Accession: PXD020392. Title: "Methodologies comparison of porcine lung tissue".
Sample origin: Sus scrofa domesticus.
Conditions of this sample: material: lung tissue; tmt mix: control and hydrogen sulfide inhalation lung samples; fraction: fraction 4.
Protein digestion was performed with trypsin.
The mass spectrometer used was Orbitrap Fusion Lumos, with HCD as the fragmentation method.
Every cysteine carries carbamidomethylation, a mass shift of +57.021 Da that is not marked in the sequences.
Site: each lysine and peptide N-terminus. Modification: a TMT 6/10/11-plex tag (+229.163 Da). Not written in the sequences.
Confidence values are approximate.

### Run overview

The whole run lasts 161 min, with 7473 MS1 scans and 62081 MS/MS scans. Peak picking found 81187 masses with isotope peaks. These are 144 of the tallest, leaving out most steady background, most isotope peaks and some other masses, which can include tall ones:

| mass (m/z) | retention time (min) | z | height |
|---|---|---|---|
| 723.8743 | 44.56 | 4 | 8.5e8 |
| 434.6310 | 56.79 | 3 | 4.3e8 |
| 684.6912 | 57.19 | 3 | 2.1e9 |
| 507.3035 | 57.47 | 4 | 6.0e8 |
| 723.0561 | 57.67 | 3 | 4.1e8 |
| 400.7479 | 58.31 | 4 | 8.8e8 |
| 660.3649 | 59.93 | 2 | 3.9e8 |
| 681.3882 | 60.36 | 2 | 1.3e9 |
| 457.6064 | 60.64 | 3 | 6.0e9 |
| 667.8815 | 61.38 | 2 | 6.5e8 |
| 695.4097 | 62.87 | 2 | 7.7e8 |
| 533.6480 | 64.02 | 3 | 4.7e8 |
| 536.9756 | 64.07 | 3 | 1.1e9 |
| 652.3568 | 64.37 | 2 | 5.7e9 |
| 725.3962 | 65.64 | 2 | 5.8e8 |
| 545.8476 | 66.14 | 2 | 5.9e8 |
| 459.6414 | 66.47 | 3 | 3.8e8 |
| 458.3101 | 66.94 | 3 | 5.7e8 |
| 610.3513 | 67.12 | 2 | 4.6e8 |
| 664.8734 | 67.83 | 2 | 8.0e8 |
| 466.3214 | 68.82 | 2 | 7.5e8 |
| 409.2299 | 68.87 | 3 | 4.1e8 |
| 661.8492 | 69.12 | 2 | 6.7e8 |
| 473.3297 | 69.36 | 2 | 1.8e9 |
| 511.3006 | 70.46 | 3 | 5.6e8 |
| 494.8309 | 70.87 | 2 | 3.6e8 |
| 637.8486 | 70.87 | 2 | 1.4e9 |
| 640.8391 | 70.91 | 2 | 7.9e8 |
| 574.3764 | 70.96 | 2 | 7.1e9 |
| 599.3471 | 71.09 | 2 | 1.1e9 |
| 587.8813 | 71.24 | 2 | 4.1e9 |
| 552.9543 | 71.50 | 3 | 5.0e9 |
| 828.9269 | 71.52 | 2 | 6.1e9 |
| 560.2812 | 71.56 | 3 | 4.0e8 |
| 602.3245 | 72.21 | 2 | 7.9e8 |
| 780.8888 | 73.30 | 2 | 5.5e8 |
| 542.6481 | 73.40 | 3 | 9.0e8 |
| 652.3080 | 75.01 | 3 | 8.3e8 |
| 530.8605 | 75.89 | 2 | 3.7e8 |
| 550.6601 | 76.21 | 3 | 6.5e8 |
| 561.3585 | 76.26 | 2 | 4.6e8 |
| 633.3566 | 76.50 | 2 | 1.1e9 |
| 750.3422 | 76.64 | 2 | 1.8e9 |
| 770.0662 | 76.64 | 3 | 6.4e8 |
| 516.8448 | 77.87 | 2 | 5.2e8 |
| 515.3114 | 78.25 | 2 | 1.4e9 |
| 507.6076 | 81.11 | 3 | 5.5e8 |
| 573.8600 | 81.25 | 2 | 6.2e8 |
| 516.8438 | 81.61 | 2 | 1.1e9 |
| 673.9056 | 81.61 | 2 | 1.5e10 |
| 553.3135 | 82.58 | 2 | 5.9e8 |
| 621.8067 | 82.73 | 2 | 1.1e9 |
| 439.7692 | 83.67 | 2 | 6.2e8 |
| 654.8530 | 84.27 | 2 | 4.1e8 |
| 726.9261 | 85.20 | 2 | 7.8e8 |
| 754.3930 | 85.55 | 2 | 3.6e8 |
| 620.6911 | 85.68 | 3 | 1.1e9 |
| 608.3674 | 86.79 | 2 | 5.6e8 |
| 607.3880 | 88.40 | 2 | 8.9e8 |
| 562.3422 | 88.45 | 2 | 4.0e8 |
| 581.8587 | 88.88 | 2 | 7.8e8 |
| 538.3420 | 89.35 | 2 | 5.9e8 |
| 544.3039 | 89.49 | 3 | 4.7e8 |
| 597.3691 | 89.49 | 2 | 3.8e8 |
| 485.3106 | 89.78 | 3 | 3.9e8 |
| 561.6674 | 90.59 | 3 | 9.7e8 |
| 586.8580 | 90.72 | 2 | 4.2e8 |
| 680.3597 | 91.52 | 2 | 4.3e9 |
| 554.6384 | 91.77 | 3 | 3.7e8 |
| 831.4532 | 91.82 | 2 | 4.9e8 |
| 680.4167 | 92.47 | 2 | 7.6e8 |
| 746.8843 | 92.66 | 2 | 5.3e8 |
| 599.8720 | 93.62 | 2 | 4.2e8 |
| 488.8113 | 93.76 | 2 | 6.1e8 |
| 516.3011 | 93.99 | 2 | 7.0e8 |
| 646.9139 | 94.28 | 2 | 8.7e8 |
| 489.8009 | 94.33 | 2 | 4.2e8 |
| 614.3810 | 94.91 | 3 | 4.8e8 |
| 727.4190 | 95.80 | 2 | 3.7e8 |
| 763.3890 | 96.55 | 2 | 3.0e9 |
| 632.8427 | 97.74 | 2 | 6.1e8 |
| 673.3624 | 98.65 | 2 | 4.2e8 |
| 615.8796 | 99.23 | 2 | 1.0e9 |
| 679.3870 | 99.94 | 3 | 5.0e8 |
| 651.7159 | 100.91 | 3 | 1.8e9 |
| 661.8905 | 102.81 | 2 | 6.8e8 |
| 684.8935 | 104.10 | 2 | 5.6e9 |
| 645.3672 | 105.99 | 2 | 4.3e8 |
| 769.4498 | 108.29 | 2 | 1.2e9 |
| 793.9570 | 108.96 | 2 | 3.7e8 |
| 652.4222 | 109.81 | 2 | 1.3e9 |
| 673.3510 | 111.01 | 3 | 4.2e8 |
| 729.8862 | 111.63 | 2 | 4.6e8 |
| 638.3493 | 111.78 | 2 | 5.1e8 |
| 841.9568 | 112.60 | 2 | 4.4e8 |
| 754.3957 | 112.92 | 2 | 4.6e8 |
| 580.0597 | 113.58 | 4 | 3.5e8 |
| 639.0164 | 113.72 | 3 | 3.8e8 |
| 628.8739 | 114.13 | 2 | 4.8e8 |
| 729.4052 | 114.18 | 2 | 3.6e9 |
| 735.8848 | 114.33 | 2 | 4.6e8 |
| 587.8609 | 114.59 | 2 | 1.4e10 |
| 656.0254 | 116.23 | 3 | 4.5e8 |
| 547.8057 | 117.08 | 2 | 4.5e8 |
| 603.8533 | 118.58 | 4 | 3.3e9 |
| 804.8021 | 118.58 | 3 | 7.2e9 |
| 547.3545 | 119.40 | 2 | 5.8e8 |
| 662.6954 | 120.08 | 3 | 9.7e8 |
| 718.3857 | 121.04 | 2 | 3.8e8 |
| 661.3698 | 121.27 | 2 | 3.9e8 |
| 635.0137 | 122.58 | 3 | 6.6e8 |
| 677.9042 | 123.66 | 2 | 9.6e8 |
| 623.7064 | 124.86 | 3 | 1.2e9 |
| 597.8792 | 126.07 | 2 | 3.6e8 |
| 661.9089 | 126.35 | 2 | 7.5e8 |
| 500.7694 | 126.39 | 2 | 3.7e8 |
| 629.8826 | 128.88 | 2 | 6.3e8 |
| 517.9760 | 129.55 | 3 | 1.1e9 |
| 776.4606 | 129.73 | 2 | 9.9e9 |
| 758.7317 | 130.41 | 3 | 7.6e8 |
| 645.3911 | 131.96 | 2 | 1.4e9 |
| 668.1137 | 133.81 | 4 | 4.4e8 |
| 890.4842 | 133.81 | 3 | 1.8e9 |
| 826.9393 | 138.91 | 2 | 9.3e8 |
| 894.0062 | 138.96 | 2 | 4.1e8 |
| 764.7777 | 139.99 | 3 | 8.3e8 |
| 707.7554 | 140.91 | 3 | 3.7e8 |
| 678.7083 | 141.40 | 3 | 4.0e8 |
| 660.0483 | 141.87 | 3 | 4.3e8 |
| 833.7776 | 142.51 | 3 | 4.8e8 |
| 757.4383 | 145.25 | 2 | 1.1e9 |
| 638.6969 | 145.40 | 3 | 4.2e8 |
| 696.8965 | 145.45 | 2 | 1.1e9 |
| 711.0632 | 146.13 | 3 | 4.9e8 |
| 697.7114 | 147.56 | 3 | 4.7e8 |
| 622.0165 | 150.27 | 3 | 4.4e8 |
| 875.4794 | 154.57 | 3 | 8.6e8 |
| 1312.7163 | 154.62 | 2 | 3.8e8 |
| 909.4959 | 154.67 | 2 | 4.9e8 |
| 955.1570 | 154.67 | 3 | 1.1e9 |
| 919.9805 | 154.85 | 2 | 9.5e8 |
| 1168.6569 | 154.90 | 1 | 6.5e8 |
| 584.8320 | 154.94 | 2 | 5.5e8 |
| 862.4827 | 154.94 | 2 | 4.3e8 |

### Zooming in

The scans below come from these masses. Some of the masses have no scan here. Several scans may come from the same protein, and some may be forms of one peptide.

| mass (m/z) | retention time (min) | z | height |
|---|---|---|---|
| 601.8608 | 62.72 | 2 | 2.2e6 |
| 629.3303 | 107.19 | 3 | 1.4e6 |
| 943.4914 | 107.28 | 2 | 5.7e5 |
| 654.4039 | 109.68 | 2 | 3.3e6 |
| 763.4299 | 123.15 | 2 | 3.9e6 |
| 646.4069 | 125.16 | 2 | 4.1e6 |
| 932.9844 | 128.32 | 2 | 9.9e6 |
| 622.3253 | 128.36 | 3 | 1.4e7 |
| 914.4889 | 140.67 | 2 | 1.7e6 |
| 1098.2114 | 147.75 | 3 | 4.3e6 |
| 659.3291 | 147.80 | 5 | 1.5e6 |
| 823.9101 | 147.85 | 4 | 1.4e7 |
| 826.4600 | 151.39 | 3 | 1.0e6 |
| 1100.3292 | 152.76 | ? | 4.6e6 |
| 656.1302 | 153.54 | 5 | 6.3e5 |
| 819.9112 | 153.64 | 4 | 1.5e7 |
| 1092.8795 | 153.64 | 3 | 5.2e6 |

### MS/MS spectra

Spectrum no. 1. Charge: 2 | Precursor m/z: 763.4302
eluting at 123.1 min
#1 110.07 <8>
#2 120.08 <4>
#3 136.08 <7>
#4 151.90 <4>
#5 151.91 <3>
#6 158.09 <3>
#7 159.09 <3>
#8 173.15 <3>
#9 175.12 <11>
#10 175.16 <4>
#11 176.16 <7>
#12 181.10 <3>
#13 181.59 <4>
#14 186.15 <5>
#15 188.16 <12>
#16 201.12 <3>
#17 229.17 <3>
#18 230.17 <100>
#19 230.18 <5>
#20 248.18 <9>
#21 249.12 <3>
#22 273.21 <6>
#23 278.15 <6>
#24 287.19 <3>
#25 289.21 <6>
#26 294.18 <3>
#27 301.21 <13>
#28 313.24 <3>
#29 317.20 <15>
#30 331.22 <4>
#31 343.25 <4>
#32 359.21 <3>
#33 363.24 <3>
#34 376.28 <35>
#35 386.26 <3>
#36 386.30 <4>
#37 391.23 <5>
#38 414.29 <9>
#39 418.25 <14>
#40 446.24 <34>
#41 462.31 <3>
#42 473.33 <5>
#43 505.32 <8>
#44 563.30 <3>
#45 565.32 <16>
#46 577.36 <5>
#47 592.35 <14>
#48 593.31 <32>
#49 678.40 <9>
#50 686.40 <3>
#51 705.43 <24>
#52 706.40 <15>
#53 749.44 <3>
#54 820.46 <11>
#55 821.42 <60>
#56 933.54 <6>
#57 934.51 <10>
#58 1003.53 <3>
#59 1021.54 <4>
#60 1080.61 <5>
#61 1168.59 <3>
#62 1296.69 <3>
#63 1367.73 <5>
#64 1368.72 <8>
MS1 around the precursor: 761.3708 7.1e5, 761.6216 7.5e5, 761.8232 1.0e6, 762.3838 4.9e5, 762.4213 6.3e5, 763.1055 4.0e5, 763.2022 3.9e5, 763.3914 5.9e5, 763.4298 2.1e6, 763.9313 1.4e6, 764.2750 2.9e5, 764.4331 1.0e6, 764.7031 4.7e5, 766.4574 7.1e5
Ions assigned: 376.28: y1 +K, 505.32: y2 +E, 592.35: y3 +S, 705.43: y4 +L, 820.46: y5 +D, 933.54: y6 +I, 1080.61: y7 +F, 317.20: b1 +S, 446.24: b2 +E, 593.31: b3 +F, 706.40: b4 +I, 821.42: b5 +D, 934.51: b6 +L, 1021.54: b7 +S, 1003.53: b7-H2O, 289.21: a1, 418.25: a2, 565.32: a3, 678.40: a4, 201.12: internal LS, 120.08: immonium F, 230.17: cleaved tag
Proposed sequence: SEFIDLSEK
How sure: high
From: DNA-directed RNA polymerase subunit beta (POLR1B, A0A4X1V7F6)

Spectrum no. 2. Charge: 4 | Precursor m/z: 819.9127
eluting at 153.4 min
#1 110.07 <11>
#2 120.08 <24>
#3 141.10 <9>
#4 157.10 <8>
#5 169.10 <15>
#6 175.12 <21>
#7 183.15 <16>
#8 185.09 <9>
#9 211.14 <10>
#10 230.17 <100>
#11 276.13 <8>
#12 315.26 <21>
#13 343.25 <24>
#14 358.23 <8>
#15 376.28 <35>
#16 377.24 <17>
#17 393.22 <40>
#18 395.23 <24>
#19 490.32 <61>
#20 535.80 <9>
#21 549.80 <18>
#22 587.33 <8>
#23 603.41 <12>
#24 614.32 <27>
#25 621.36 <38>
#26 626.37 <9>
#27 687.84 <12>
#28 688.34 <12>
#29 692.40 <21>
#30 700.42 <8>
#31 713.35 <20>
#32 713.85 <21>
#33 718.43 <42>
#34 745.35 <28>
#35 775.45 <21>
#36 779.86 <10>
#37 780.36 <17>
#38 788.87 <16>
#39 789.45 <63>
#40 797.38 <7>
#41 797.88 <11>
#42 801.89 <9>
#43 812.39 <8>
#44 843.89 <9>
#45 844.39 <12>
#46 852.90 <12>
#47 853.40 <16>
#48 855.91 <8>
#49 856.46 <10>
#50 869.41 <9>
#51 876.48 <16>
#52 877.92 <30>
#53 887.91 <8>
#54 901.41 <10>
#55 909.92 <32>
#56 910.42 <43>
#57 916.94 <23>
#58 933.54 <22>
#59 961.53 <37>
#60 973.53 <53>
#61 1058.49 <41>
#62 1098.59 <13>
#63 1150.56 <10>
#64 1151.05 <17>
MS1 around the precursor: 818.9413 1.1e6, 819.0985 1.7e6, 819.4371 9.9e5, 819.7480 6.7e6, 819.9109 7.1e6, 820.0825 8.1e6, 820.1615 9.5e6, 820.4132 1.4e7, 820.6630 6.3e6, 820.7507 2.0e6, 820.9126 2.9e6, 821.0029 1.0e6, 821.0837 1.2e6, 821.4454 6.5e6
Ions assigned: 376.28: y1 +K, 621.36: y3 +MN, 692.40: y4 +A, 789.45: y5 +P, 395.23: y5++, 876.48: y6 +S, 973.53: y7 +P, 377.24: b1 +F, 490.32: b2 +I, 603.41: b3 +I, 718.43: b4 +D, 775.45: b5 +G, 961.53: b6 +W, 1098.59: b7 +H, 549.80: b7++, 614.32: b8++ +E, 687.84: b9++ +M[Oxidation], 745.35: b10++ +D, 788.87: b11++ +S, 852.90: b12++ +Q, 909.92: b13++ +N, 700.42: b4-H2O, 779.86: b11-H2O++, 843.89: b12-H2O++, 901.41: b13-NH3++, 933.54: a6, 141.10: internal PA-CO, 157.10: internal PS-CO, 169.10: internal PA, 183.15: internal PL-CO, 185.09: internal PS, 211.14: internal PL, 276.13: internal FQ, 110.07: immonium H, 120.08: immonium F, 230.17: cleaved tag, 688.34: b9++ iso1, 780.36: b11-H2O++ iso1, 844.39: b12-H2O++ iso1, 853.40: b12++ iso1, 910.42: b13++ iso1
Proposed sequence: FIIDGWHEM[Oxidation]DSQNPLFQPSPAMNK
How sure: high
From: Hydroxyacyl-coenzyme A dehydrogenase, mitochondrial (HADH, P00348)

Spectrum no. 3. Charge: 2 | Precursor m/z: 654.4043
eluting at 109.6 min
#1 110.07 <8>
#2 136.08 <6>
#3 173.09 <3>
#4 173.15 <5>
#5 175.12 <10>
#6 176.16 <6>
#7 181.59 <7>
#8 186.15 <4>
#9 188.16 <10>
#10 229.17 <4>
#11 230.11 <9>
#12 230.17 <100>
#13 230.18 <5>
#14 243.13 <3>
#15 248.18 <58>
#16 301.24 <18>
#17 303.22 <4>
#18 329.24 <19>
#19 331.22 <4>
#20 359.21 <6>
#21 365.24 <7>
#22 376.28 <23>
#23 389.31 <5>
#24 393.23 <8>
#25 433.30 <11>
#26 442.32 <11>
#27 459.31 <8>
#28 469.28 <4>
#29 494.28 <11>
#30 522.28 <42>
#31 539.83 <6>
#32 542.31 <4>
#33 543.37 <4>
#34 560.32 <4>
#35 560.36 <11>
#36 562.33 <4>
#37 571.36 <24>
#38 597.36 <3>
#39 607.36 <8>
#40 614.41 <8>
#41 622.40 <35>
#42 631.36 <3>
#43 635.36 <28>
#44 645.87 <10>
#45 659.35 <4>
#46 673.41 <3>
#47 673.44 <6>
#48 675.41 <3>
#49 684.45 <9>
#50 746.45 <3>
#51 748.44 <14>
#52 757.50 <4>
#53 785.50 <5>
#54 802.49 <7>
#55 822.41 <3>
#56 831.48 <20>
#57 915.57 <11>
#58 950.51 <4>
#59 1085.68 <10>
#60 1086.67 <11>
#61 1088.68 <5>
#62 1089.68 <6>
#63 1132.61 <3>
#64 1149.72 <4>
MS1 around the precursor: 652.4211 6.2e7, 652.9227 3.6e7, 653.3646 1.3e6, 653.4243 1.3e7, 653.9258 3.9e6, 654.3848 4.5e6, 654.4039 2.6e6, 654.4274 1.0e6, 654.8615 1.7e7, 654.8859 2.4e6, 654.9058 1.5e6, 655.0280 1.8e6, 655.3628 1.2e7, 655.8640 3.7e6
Ions assigned: 376.28: y1 +K, 329.24: b1 +V, 442.32: b2 +L, 571.36: b3 +E, 684.45: b4 +L, 785.50: b5 +T, 459.31: y2-CH4SO, 560.36: y3-CH4SO, 673.44: y4-CH4SO, 802.49: y5-CH4SO, 915.57: y6-CH4SO, 301.24: a1, 543.37: a3, 757.50: a5, 622.40: parent-CH4SO++, 230.17: cleaved tag
Proposed sequence: VLELTM[Oxidation]K
How sure: high
From: Myocardial zonula adherens protein (A0A8D1GXS3)

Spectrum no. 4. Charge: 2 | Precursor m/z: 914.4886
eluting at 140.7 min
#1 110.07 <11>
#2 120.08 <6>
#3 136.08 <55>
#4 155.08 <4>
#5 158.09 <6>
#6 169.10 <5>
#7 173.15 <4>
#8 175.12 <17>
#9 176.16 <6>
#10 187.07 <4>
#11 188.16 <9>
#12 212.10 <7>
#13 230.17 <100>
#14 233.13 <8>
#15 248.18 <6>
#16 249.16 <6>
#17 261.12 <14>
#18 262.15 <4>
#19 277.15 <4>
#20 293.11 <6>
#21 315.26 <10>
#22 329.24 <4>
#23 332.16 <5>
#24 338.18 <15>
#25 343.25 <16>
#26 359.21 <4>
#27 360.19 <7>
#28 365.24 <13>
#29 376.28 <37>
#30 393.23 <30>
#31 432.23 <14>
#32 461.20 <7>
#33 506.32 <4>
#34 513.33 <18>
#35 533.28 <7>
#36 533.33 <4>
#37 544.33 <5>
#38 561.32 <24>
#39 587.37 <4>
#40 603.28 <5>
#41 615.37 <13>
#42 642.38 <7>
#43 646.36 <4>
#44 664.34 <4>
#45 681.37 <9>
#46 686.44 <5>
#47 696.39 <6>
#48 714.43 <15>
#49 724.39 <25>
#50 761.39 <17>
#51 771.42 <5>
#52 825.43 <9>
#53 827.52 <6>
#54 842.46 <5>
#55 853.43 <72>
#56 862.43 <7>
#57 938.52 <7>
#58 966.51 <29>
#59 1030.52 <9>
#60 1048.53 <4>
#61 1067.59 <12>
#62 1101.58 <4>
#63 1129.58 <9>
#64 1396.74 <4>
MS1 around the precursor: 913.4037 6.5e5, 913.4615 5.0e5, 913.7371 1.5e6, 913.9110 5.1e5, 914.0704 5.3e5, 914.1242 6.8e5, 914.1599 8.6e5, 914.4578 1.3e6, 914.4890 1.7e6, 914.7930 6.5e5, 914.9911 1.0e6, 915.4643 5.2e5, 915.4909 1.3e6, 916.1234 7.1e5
Ions assigned: 175.12: y1 +R, 681.37: y5, 1067.59: y9, 1396.74: y12 +TID, 432.23: b2 +SD, 533.28: b3 +T, 646.36: b4 +I, 761.39: b5 +D, 862.43: b6 +T, 1048.53: b8 +VS, 158.09: y1-NH3, 664.34: y5-NH3, 1030.52: b8-H2O, 360.19: internal VPY, 120.08: immonium F, 136.08: immonium Y, 230.17: cleaved tag
Proposed sequence: SDTIDTVSVPYVFR
How sure: high
From: DNA-directed RNA polymerase subunit beta (POLR1B, A0A4X1V7F6)
Likely interfering peptide: YPAYELYLYGEGSYAEEHK (3+), giving 376.28: y1, 513.33: y2, 561.32: b3, 642.38: y3, 724.39: b4, 771.42: y4, 842.46: y5, 853.43: b5, 966.51: b6, 1129.58: b7

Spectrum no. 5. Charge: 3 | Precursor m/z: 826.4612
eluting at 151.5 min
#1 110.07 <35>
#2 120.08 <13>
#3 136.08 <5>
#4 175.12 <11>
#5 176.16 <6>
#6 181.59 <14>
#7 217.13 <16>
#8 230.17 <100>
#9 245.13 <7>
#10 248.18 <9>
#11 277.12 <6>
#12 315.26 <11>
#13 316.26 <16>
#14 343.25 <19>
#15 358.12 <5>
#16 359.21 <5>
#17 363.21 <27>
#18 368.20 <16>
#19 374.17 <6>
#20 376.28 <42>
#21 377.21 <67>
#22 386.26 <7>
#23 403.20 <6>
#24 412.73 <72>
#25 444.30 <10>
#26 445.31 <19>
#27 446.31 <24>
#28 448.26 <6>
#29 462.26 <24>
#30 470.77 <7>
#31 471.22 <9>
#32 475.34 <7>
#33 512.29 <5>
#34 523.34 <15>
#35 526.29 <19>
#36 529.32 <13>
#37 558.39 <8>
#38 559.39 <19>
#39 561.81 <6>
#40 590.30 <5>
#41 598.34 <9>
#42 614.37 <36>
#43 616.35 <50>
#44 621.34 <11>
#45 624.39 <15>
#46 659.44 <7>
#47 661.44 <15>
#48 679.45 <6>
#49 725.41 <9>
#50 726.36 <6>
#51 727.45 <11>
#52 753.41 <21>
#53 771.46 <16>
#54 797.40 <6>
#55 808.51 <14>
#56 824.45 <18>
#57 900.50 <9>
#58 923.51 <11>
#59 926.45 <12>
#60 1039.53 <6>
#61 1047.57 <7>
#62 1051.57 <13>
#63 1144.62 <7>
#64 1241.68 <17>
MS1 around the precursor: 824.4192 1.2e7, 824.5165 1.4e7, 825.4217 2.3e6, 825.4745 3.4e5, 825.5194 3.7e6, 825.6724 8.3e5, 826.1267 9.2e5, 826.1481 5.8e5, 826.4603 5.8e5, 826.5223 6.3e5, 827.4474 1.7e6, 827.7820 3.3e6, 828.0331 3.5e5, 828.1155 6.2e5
Ions assigned: 376.28: y1 +K, 523.34: y2 +F, 624.39: y3 +T, 771.46: y4 +F, 900.50: y5 +E, 1047.57: y6 +F, 1144.62: y7 +P, 1241.68: y8 +P, 621.34: y8++, 359.21: b1 +E, 529.32: b3 +GL, 616.35: b4 +S, 753.41: b5 +H, 377.21: b5++, 824.45: b6 +A, 412.73: b6++, 923.51: b7 +V, 462.26: b7++, 1051.57: b8 +Q, 526.29: b8++, 561.81: b9++ +A, 598.34: b4-H2O, 368.20: b5-H2O++, 725.41: a5, 217.13: internal PF-CO, 245.13: internal PF, 277.12: internal FE, 374.17: internal PFE, 471.22: internal PPFE, 110.07: immonium H, 120.08: immonium F, 230.17: cleaved tag
Proposed sequence: EGLSHAVQAIPPFEFTFK isolated at M+1
How sure: high
From: DNA-directed RNA polymerase subunit beta (POLR1B, A0A4X1V7F6)

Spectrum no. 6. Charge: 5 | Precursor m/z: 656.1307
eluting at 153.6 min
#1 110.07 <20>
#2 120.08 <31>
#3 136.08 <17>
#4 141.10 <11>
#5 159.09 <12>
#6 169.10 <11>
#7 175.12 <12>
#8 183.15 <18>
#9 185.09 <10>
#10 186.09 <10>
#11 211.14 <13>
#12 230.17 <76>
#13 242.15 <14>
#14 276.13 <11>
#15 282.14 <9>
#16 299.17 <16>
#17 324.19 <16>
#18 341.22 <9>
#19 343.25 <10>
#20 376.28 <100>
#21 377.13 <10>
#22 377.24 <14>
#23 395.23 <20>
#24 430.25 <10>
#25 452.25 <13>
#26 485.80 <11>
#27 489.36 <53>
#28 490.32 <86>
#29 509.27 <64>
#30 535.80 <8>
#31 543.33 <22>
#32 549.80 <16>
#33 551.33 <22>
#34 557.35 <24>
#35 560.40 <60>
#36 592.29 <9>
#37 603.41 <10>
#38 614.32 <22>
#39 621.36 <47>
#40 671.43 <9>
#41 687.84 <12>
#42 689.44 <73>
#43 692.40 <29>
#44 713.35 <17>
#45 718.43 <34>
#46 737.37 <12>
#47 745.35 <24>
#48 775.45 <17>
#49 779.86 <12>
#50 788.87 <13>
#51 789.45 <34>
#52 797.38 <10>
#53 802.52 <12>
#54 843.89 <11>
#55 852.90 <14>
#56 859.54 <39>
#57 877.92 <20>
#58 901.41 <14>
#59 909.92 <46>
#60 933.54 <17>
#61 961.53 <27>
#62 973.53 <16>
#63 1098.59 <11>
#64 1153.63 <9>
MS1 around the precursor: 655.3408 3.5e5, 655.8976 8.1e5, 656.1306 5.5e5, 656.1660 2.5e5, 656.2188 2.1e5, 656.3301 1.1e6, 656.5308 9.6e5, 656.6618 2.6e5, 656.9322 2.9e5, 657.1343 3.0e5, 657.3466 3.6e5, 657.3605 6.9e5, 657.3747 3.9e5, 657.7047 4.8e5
Same neutral mass as scan 2, in a different charge state and at about the same time. The peaks in common include that scan's b12++, b13++, y1, y3, y4, y5, y5++ and y7.
Ions assigned: 376.28: y1 +K, 621.36: y3 +MN, 692.40: y4 +A, 789.45: y5 +P, 395.23: y5++, 973.53: y7 +PS, 377.24: b1 +F, 490.32: b2 +I, 603.41: b3 +I, 718.43: b4 +D, 775.45: b5 +G, 961.53: b6 +W, 1098.59: b7 +H, 549.80: b7++, 614.32: b8++ +E, 687.84: b9++ +M[Oxidation], 745.35: b10++ +D, 788.87: b11++ +S, 852.90: b12++ +Q, 909.92: b13++ +N, 779.86: b11-H2O++, 843.89: b12-H2O++, 901.41: b13-NH3++, 933.54: a6, 141.10: internal PA-CO, 169.10: internal PA, 183.15: internal PL-CO, 185.09: internal PS, 211.14: internal PL, 276.13: internal FQ, 282.14: internal PSP, 110.07: immonium H, 120.08: immonium F, 159.09: immonium W, 230.17: cleaved tag
Proposed sequence: FIIDGWHEM[Oxidation]DSQNPLFQPSPAMNK
How sure: high
From: Hydroxyacyl-coenzyme A dehydrogenase, mitochondrial (HADH, P00348)

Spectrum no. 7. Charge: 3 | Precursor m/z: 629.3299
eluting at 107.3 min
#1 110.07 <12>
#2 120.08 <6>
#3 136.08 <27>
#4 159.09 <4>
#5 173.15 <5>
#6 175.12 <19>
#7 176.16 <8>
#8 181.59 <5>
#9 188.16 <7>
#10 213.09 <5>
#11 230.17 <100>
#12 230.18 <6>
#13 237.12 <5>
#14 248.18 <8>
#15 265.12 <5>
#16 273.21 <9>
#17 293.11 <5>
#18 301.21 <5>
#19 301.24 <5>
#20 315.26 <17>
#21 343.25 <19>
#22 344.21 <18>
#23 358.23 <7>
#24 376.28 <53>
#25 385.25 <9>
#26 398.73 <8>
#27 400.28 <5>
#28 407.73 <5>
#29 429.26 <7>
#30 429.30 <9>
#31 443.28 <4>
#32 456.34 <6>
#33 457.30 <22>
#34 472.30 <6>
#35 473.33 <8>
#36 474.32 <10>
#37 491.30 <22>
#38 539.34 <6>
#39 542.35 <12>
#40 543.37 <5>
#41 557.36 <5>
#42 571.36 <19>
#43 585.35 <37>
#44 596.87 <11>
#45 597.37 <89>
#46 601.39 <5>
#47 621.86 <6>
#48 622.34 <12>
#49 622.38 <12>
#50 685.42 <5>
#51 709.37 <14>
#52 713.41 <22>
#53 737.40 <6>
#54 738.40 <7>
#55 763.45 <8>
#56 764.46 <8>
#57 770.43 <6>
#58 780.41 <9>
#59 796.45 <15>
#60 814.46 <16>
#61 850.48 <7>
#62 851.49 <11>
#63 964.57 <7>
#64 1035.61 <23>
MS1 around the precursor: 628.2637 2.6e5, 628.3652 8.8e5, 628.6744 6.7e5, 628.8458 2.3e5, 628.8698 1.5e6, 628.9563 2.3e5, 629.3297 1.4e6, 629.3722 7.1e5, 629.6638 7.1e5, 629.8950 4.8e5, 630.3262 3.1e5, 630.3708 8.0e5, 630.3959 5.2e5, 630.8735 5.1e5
Ions assigned: 376.28: y1 +K, 491.30: y2 +D, 622.34: y3 +M, 709.37: y4 +S, 780.41: y5 +A, 344.21: b1 +N, 457.30: b2 +L, 585.35: b3 +Q, 713.41: b4 +Q, 814.46: b5 +T, 796.45: b5-H2O, 429.30: a2, 557.36: a3, 685.42: a4, 136.08: immonium Y, 230.17: cleaved tag
Proposed sequence: NLQQTYEASMDK
How sure: high
From: Myocardial zonula adherens protein (A0A8D1GXS3)

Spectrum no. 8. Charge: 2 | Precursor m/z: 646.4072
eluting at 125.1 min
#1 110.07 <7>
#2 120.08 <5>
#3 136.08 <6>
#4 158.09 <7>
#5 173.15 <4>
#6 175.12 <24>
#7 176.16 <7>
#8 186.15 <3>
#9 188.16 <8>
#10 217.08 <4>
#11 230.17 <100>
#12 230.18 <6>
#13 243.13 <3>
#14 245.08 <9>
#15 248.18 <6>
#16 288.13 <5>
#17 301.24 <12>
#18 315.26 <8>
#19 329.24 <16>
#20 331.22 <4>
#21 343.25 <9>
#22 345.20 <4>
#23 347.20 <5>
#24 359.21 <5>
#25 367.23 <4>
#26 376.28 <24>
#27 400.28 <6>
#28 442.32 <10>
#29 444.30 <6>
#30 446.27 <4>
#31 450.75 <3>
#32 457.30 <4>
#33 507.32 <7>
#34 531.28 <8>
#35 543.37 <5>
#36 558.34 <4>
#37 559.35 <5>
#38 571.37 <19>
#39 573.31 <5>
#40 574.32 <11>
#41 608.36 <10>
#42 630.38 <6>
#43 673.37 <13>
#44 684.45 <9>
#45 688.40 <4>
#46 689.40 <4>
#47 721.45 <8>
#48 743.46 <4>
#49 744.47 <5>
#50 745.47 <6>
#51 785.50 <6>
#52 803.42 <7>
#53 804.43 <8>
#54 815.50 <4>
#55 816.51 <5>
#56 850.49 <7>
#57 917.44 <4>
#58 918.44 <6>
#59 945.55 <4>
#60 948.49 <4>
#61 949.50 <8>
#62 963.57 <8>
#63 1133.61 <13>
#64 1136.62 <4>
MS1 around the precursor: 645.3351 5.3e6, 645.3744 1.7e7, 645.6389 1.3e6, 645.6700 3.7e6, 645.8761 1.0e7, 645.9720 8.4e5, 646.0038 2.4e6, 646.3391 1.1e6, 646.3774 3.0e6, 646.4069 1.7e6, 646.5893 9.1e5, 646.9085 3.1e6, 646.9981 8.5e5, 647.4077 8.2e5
Compared with scan 3, the neutral mass is about 15.99 Da lighter. Recurring here: scan 3's b1, b2, b3, b4, b5 and y1.
Ions assigned: 376.28: y1 +K, 507.32: y2 +M, 608.36: y3 +T, 721.45: y4 +L, 850.49: y5 +E, 963.57: y6 +L, 329.24: b1 +V, 442.32: b2 +L, 571.37: b3 +E, 684.45: b4 +L, 785.50: b5 +T, 301.24: a1, 543.37: a3, 230.17: cleaved tag
Proposed sequence: VLELTMK
How sure: high
From: Myocardial zonula adherens protein (A0A8D1GXS3)

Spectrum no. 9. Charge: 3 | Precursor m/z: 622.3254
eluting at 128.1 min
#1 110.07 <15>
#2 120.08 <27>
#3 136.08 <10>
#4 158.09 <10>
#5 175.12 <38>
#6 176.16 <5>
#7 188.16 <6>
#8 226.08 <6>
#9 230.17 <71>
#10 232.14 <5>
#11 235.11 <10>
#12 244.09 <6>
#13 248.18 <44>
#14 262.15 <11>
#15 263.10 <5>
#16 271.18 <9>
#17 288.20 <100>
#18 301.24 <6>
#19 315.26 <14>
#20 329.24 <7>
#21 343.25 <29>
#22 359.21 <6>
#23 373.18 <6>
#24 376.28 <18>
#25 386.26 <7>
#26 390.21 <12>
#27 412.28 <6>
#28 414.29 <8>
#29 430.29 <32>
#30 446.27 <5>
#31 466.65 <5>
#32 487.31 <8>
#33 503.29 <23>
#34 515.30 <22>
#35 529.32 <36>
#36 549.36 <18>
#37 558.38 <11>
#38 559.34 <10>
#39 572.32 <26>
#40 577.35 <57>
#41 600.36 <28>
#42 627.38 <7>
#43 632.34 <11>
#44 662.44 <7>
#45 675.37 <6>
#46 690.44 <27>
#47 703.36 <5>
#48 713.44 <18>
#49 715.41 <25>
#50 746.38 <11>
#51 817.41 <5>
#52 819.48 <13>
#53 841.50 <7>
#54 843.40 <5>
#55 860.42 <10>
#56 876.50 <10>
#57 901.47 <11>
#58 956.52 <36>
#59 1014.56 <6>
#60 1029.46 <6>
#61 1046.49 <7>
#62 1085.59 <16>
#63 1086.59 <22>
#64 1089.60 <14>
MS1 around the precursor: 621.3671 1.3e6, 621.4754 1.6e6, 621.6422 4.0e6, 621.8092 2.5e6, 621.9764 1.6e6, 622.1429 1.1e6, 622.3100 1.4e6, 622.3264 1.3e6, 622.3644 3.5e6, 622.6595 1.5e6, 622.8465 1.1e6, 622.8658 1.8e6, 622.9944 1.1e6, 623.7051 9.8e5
Ions assigned: 175.12: y1 +R, 262.15: y2 +S, 390.21: y3 +Q, 503.29: y4 +L, 632.34: y5 +E, 746.38: y6 +N, 860.42: y7 +N, 1046.49: y9 +GE, 343.25: b1 +I, 430.29: b2 +S, 577.35: b3 +F, 690.44: b4 +L, 819.48: b5 +E, 876.50: b6 +G, 158.09: y1-NH3, 373.18: y3-NH3, 843.40: y7-NH3, 1029.46: y9-NH3, 412.28: b2-H2O, 559.34: b3-H2O, 315.26: a1, 549.36: a3, 662.44: a4, 120.08: immonium F, 230.17: cleaved tag
Proposed sequence: ISFLEGENNELQSR
How sure: high
From: Myocardial zonula adherens protein (A0A8D1GXS3)

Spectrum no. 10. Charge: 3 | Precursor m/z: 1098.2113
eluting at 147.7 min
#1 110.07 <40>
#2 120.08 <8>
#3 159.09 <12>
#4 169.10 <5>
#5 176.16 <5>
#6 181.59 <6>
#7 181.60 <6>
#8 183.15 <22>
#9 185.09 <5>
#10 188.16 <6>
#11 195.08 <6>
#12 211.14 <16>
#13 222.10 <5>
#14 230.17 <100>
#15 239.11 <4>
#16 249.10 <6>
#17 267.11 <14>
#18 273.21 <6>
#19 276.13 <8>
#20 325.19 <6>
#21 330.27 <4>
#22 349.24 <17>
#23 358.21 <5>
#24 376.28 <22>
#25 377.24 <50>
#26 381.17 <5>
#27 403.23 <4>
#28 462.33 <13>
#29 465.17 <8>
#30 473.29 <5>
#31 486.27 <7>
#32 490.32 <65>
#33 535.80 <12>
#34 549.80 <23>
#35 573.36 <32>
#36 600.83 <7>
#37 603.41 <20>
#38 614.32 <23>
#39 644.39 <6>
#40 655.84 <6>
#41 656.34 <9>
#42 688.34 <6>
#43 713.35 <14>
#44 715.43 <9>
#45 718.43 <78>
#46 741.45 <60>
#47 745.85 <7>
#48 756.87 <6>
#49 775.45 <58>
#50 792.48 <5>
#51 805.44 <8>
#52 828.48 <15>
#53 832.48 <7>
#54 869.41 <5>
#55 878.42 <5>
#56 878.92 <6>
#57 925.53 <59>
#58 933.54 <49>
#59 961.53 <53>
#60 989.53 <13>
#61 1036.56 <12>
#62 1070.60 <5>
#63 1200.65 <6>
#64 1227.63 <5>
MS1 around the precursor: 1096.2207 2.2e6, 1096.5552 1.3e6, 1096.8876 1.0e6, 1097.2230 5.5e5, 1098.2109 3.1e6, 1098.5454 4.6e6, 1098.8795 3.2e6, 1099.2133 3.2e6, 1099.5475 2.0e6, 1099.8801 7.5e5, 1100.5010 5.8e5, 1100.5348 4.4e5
Compared with scan 2, the neutral mass is about 15.99 Da heavier. Shared peaks include scan 2's b2, b3, b4, b5, b6, b7++, b8++ and y1. Moved by the same mass, divided by the ion's charge: that scan's y5 to 805.44, y5++ to 403.23, y7 to 989.53.
Ions assigned: 376.28: y1 +K, 805.44: y5, 403.23: y5++, 989.53: y7 +PS, 377.24: b1 +F, 490.32: b2 +I, 603.41: b3 +I, 718.43: b4 +D, 775.45: b5 +G, 961.53: b6 +W, 549.80: b7++ +H, 1227.63: b8 +E, 614.32: b8++, 473.29: y2-NH3, 573.36: y3-CH4SO, 644.39: y4-CH4SO, 741.45: y5-CH4SO, 828.48: y6-CH4SO, 925.53: y7-CH4SO, 1200.65: y9-CH4SO, 349.24: a1, 462.33: a2, 933.54: a6, 169.10: internal PA, 183.15: internal PL-CO, 185.09: internal PS, 211.14: internal PL, 239.11: internal HE-CO, 249.10: internal HE-H2O, 267.11: internal HE, 276.13: internal FQ, 325.19: internal NPL, 358.21: internal PLF, 381.17: internal GWH, 486.27: internal PLFQ, 110.07: immonium H, 120.08: immonium F, 159.09: immonium W, 230.17: cleaved tag
Proposed sequence: FIIDGWHEM[Oxidation]DSQNPLFQPSPAM[Oxidation]NK
How sure: fairly high
From: Hydroxyacyl-coenzyme A dehydrogenase, mitochondrial (HADH, P00348)

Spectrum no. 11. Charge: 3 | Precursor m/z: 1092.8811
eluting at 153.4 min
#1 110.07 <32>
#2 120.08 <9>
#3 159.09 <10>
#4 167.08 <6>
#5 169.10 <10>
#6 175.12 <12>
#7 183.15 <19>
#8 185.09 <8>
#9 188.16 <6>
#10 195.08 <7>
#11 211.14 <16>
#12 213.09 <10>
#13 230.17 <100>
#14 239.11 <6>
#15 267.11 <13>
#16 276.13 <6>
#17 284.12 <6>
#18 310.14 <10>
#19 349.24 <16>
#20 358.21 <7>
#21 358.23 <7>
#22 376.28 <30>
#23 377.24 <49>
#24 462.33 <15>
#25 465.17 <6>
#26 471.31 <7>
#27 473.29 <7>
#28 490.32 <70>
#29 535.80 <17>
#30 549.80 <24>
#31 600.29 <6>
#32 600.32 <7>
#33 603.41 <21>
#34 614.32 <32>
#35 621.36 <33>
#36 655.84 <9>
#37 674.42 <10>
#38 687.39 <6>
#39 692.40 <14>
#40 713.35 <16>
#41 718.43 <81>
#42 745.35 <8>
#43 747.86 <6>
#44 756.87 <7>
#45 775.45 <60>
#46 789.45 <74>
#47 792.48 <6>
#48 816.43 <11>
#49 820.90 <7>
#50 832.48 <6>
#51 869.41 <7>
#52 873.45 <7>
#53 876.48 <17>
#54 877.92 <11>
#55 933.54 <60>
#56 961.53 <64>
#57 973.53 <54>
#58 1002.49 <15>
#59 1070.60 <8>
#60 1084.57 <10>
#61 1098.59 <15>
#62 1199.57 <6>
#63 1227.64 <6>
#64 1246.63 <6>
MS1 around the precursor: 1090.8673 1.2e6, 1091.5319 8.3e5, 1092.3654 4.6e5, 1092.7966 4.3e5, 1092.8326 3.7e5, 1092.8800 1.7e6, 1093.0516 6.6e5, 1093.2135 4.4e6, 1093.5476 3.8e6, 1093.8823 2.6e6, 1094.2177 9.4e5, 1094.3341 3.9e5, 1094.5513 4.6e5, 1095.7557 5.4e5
Same neutral mass as scan 2, at another charge and at about the same time. Recurring here: that scan's b8++, b10++, y1, y3, y4, y5, y6 and y7.
Ions assigned: 376.28: y1 +K, 621.36: y3 +MN, 692.40: y4 +A, 789.45: y5 +P, 876.48: y6 +S, 973.53: y7 +P, 377.24: b1 +F, 490.32: b2 +I, 603.41: b3 +I, 718.43: b4 +D, 775.45: b5 +G, 961.53: b6 +W, 1098.59: b7 +H, 549.80: b7++, 1227.64: b8 +E, 614.32: b8++, 745.35: b10++ +M[Oxidation]D, 473.29: y2-NH3, 1084.57: y8-NH3, 349.24: a1, 462.33: a2, 933.54: a6, 1070.60: a7, 167.08: internal PS-H2O, 169.10: internal PA, 183.15: internal PL-CO, 185.09: internal PS, 211.14: internal PL, 239.11: internal HE-CO, 267.11: internal HE, 276.13: internal FQ, 358.21: internal PLF, 110.07: immonium H, 120.08: immonium F, 159.09: immonium W, 230.17: cleaved tag
Proposed sequence: FIIDGWHEM[Oxidation]DSQNPLFQPSPAMNK
How sure: high
From: Hydroxyacyl-coenzyme A dehydrogenase, mitochondrial (HADH, P00348)

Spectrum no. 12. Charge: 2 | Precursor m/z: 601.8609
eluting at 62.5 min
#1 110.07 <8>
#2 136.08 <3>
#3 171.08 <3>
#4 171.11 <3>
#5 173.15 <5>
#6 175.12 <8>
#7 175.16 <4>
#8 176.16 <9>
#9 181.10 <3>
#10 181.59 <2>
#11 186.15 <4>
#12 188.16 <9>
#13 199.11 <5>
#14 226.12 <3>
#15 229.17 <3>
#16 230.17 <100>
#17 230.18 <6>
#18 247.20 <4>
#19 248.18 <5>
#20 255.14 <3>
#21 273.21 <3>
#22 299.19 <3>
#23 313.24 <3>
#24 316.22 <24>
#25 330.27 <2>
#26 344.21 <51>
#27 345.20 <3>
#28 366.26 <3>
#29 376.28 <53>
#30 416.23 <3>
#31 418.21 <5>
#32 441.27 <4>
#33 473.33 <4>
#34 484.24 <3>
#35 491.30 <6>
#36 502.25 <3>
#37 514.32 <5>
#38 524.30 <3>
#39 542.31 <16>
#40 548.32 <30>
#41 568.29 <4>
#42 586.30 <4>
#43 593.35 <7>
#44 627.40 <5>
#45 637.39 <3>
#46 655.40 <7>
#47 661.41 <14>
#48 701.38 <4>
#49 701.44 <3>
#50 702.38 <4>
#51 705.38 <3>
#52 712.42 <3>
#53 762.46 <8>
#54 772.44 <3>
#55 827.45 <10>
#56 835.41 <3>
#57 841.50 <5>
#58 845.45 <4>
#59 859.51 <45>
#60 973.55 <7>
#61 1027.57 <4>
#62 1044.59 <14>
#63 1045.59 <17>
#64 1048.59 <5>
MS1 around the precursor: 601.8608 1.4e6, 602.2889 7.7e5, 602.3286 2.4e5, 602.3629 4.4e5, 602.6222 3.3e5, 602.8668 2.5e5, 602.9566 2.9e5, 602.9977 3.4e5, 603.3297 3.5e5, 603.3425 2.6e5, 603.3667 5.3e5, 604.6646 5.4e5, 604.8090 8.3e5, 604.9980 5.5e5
Ions assigned: 376.28: y1 +K, 491.30: y2 +D, 548.32: y3 +G, 661.41: y4 +I, 762.46: y5 +T, 859.51: y6 +P, 344.21: b1 +N, 441.27: b2 +P, 542.31: b3 +T, 655.40: b4 +I, 712.42: b5 +G, 827.45: b6 +D, 841.50: y6-H2O, 524.30: b3-H2O, 637.39: b4-H2O, 316.22: a1, 514.32: a3, 627.40: a4, 593.35: parent-NH3++, 171.11: internal IG, 181.10: internal PT-H2O, 199.11: internal PT, 484.24: internal PTIGD, 230.17: cleaved tag
Proposed sequence: NPTIGDK
How sure: high
From: DNA-directed RNA polymerase subunit beta (POLR1B, A0A4X1V7F6)

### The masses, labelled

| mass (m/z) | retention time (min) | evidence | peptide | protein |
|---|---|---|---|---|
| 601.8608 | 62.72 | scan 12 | NPTIGDK | POLR1B |
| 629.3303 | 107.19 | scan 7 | NLQQTYEASMDK | Myocardial zonula adherens protein (A0A8D1GXS3) |
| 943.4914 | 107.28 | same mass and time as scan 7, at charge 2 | NLQQTYEASMDK | Myocardial zonula adherens protein (A0A8D1GXS3) |
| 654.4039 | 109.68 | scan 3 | VLELTM[Oxidation]K | Myocardial zonula adherens protein (A0A8D1GXS3) |
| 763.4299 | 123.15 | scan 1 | SEFIDLSEK | POLR1B |
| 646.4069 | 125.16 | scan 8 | VLELTMK | Myocardial zonula adherens protein (A0A8D1GXS3) |
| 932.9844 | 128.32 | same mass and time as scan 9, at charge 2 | ISFLEGENNELQSR | Myocardial zonula adherens protein (A0A8D1GXS3) |
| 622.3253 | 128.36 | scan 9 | ISFLEGENNELQSR | Myocardial zonula adherens protein (A0A8D1GXS3) |
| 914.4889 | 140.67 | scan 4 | SDTIDTVSVPYVFR | POLR1B |
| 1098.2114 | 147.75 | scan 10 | FIIDGWHEM[Oxidation]DSQNPLFQPSPAM[Oxidation]NK | HADH |
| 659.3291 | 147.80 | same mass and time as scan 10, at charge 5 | FIIDGWHEM[Oxidation]DSQNPLFQPSPAM[Oxidation]NK | HADH |
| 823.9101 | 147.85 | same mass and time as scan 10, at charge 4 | FIIDGWHEM[Oxidation]DSQNPLFQPSPAM[Oxidation]NK | HADH |
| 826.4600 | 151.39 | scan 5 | EGLSHAVQAIPPFEFTFK isolated at M+1 | POLR1B |
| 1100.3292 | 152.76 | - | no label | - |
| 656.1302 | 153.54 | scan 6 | FIIDGWHEM[Oxidation]DSQNPLFQPSPAMNK | HADH |
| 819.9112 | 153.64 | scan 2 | FIIDGWHEM[Oxidation]DSQNPLFQPSPAMNK | HADH |
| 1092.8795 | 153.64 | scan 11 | FIIDGWHEM[Oxidation]DSQNPLFQPSPAMNK | HADH |

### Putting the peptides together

- Scans 1, 4, 5 and 12: 4 peptides of DNA-directed RNA polymerase subunit beta (POLR1B, A0A4X1V7F6). These scans cover residues 145-162, 869-877, 969-975 and 1197-1210 of its 1228 residues.
- Scans 3, 7, 8 and 9: 3 peptides of Myocardial zonula adherens protein (A0A8D1GXS3). These scans cover residues 194-205, 401-414 and 462-468 of its 472 residues.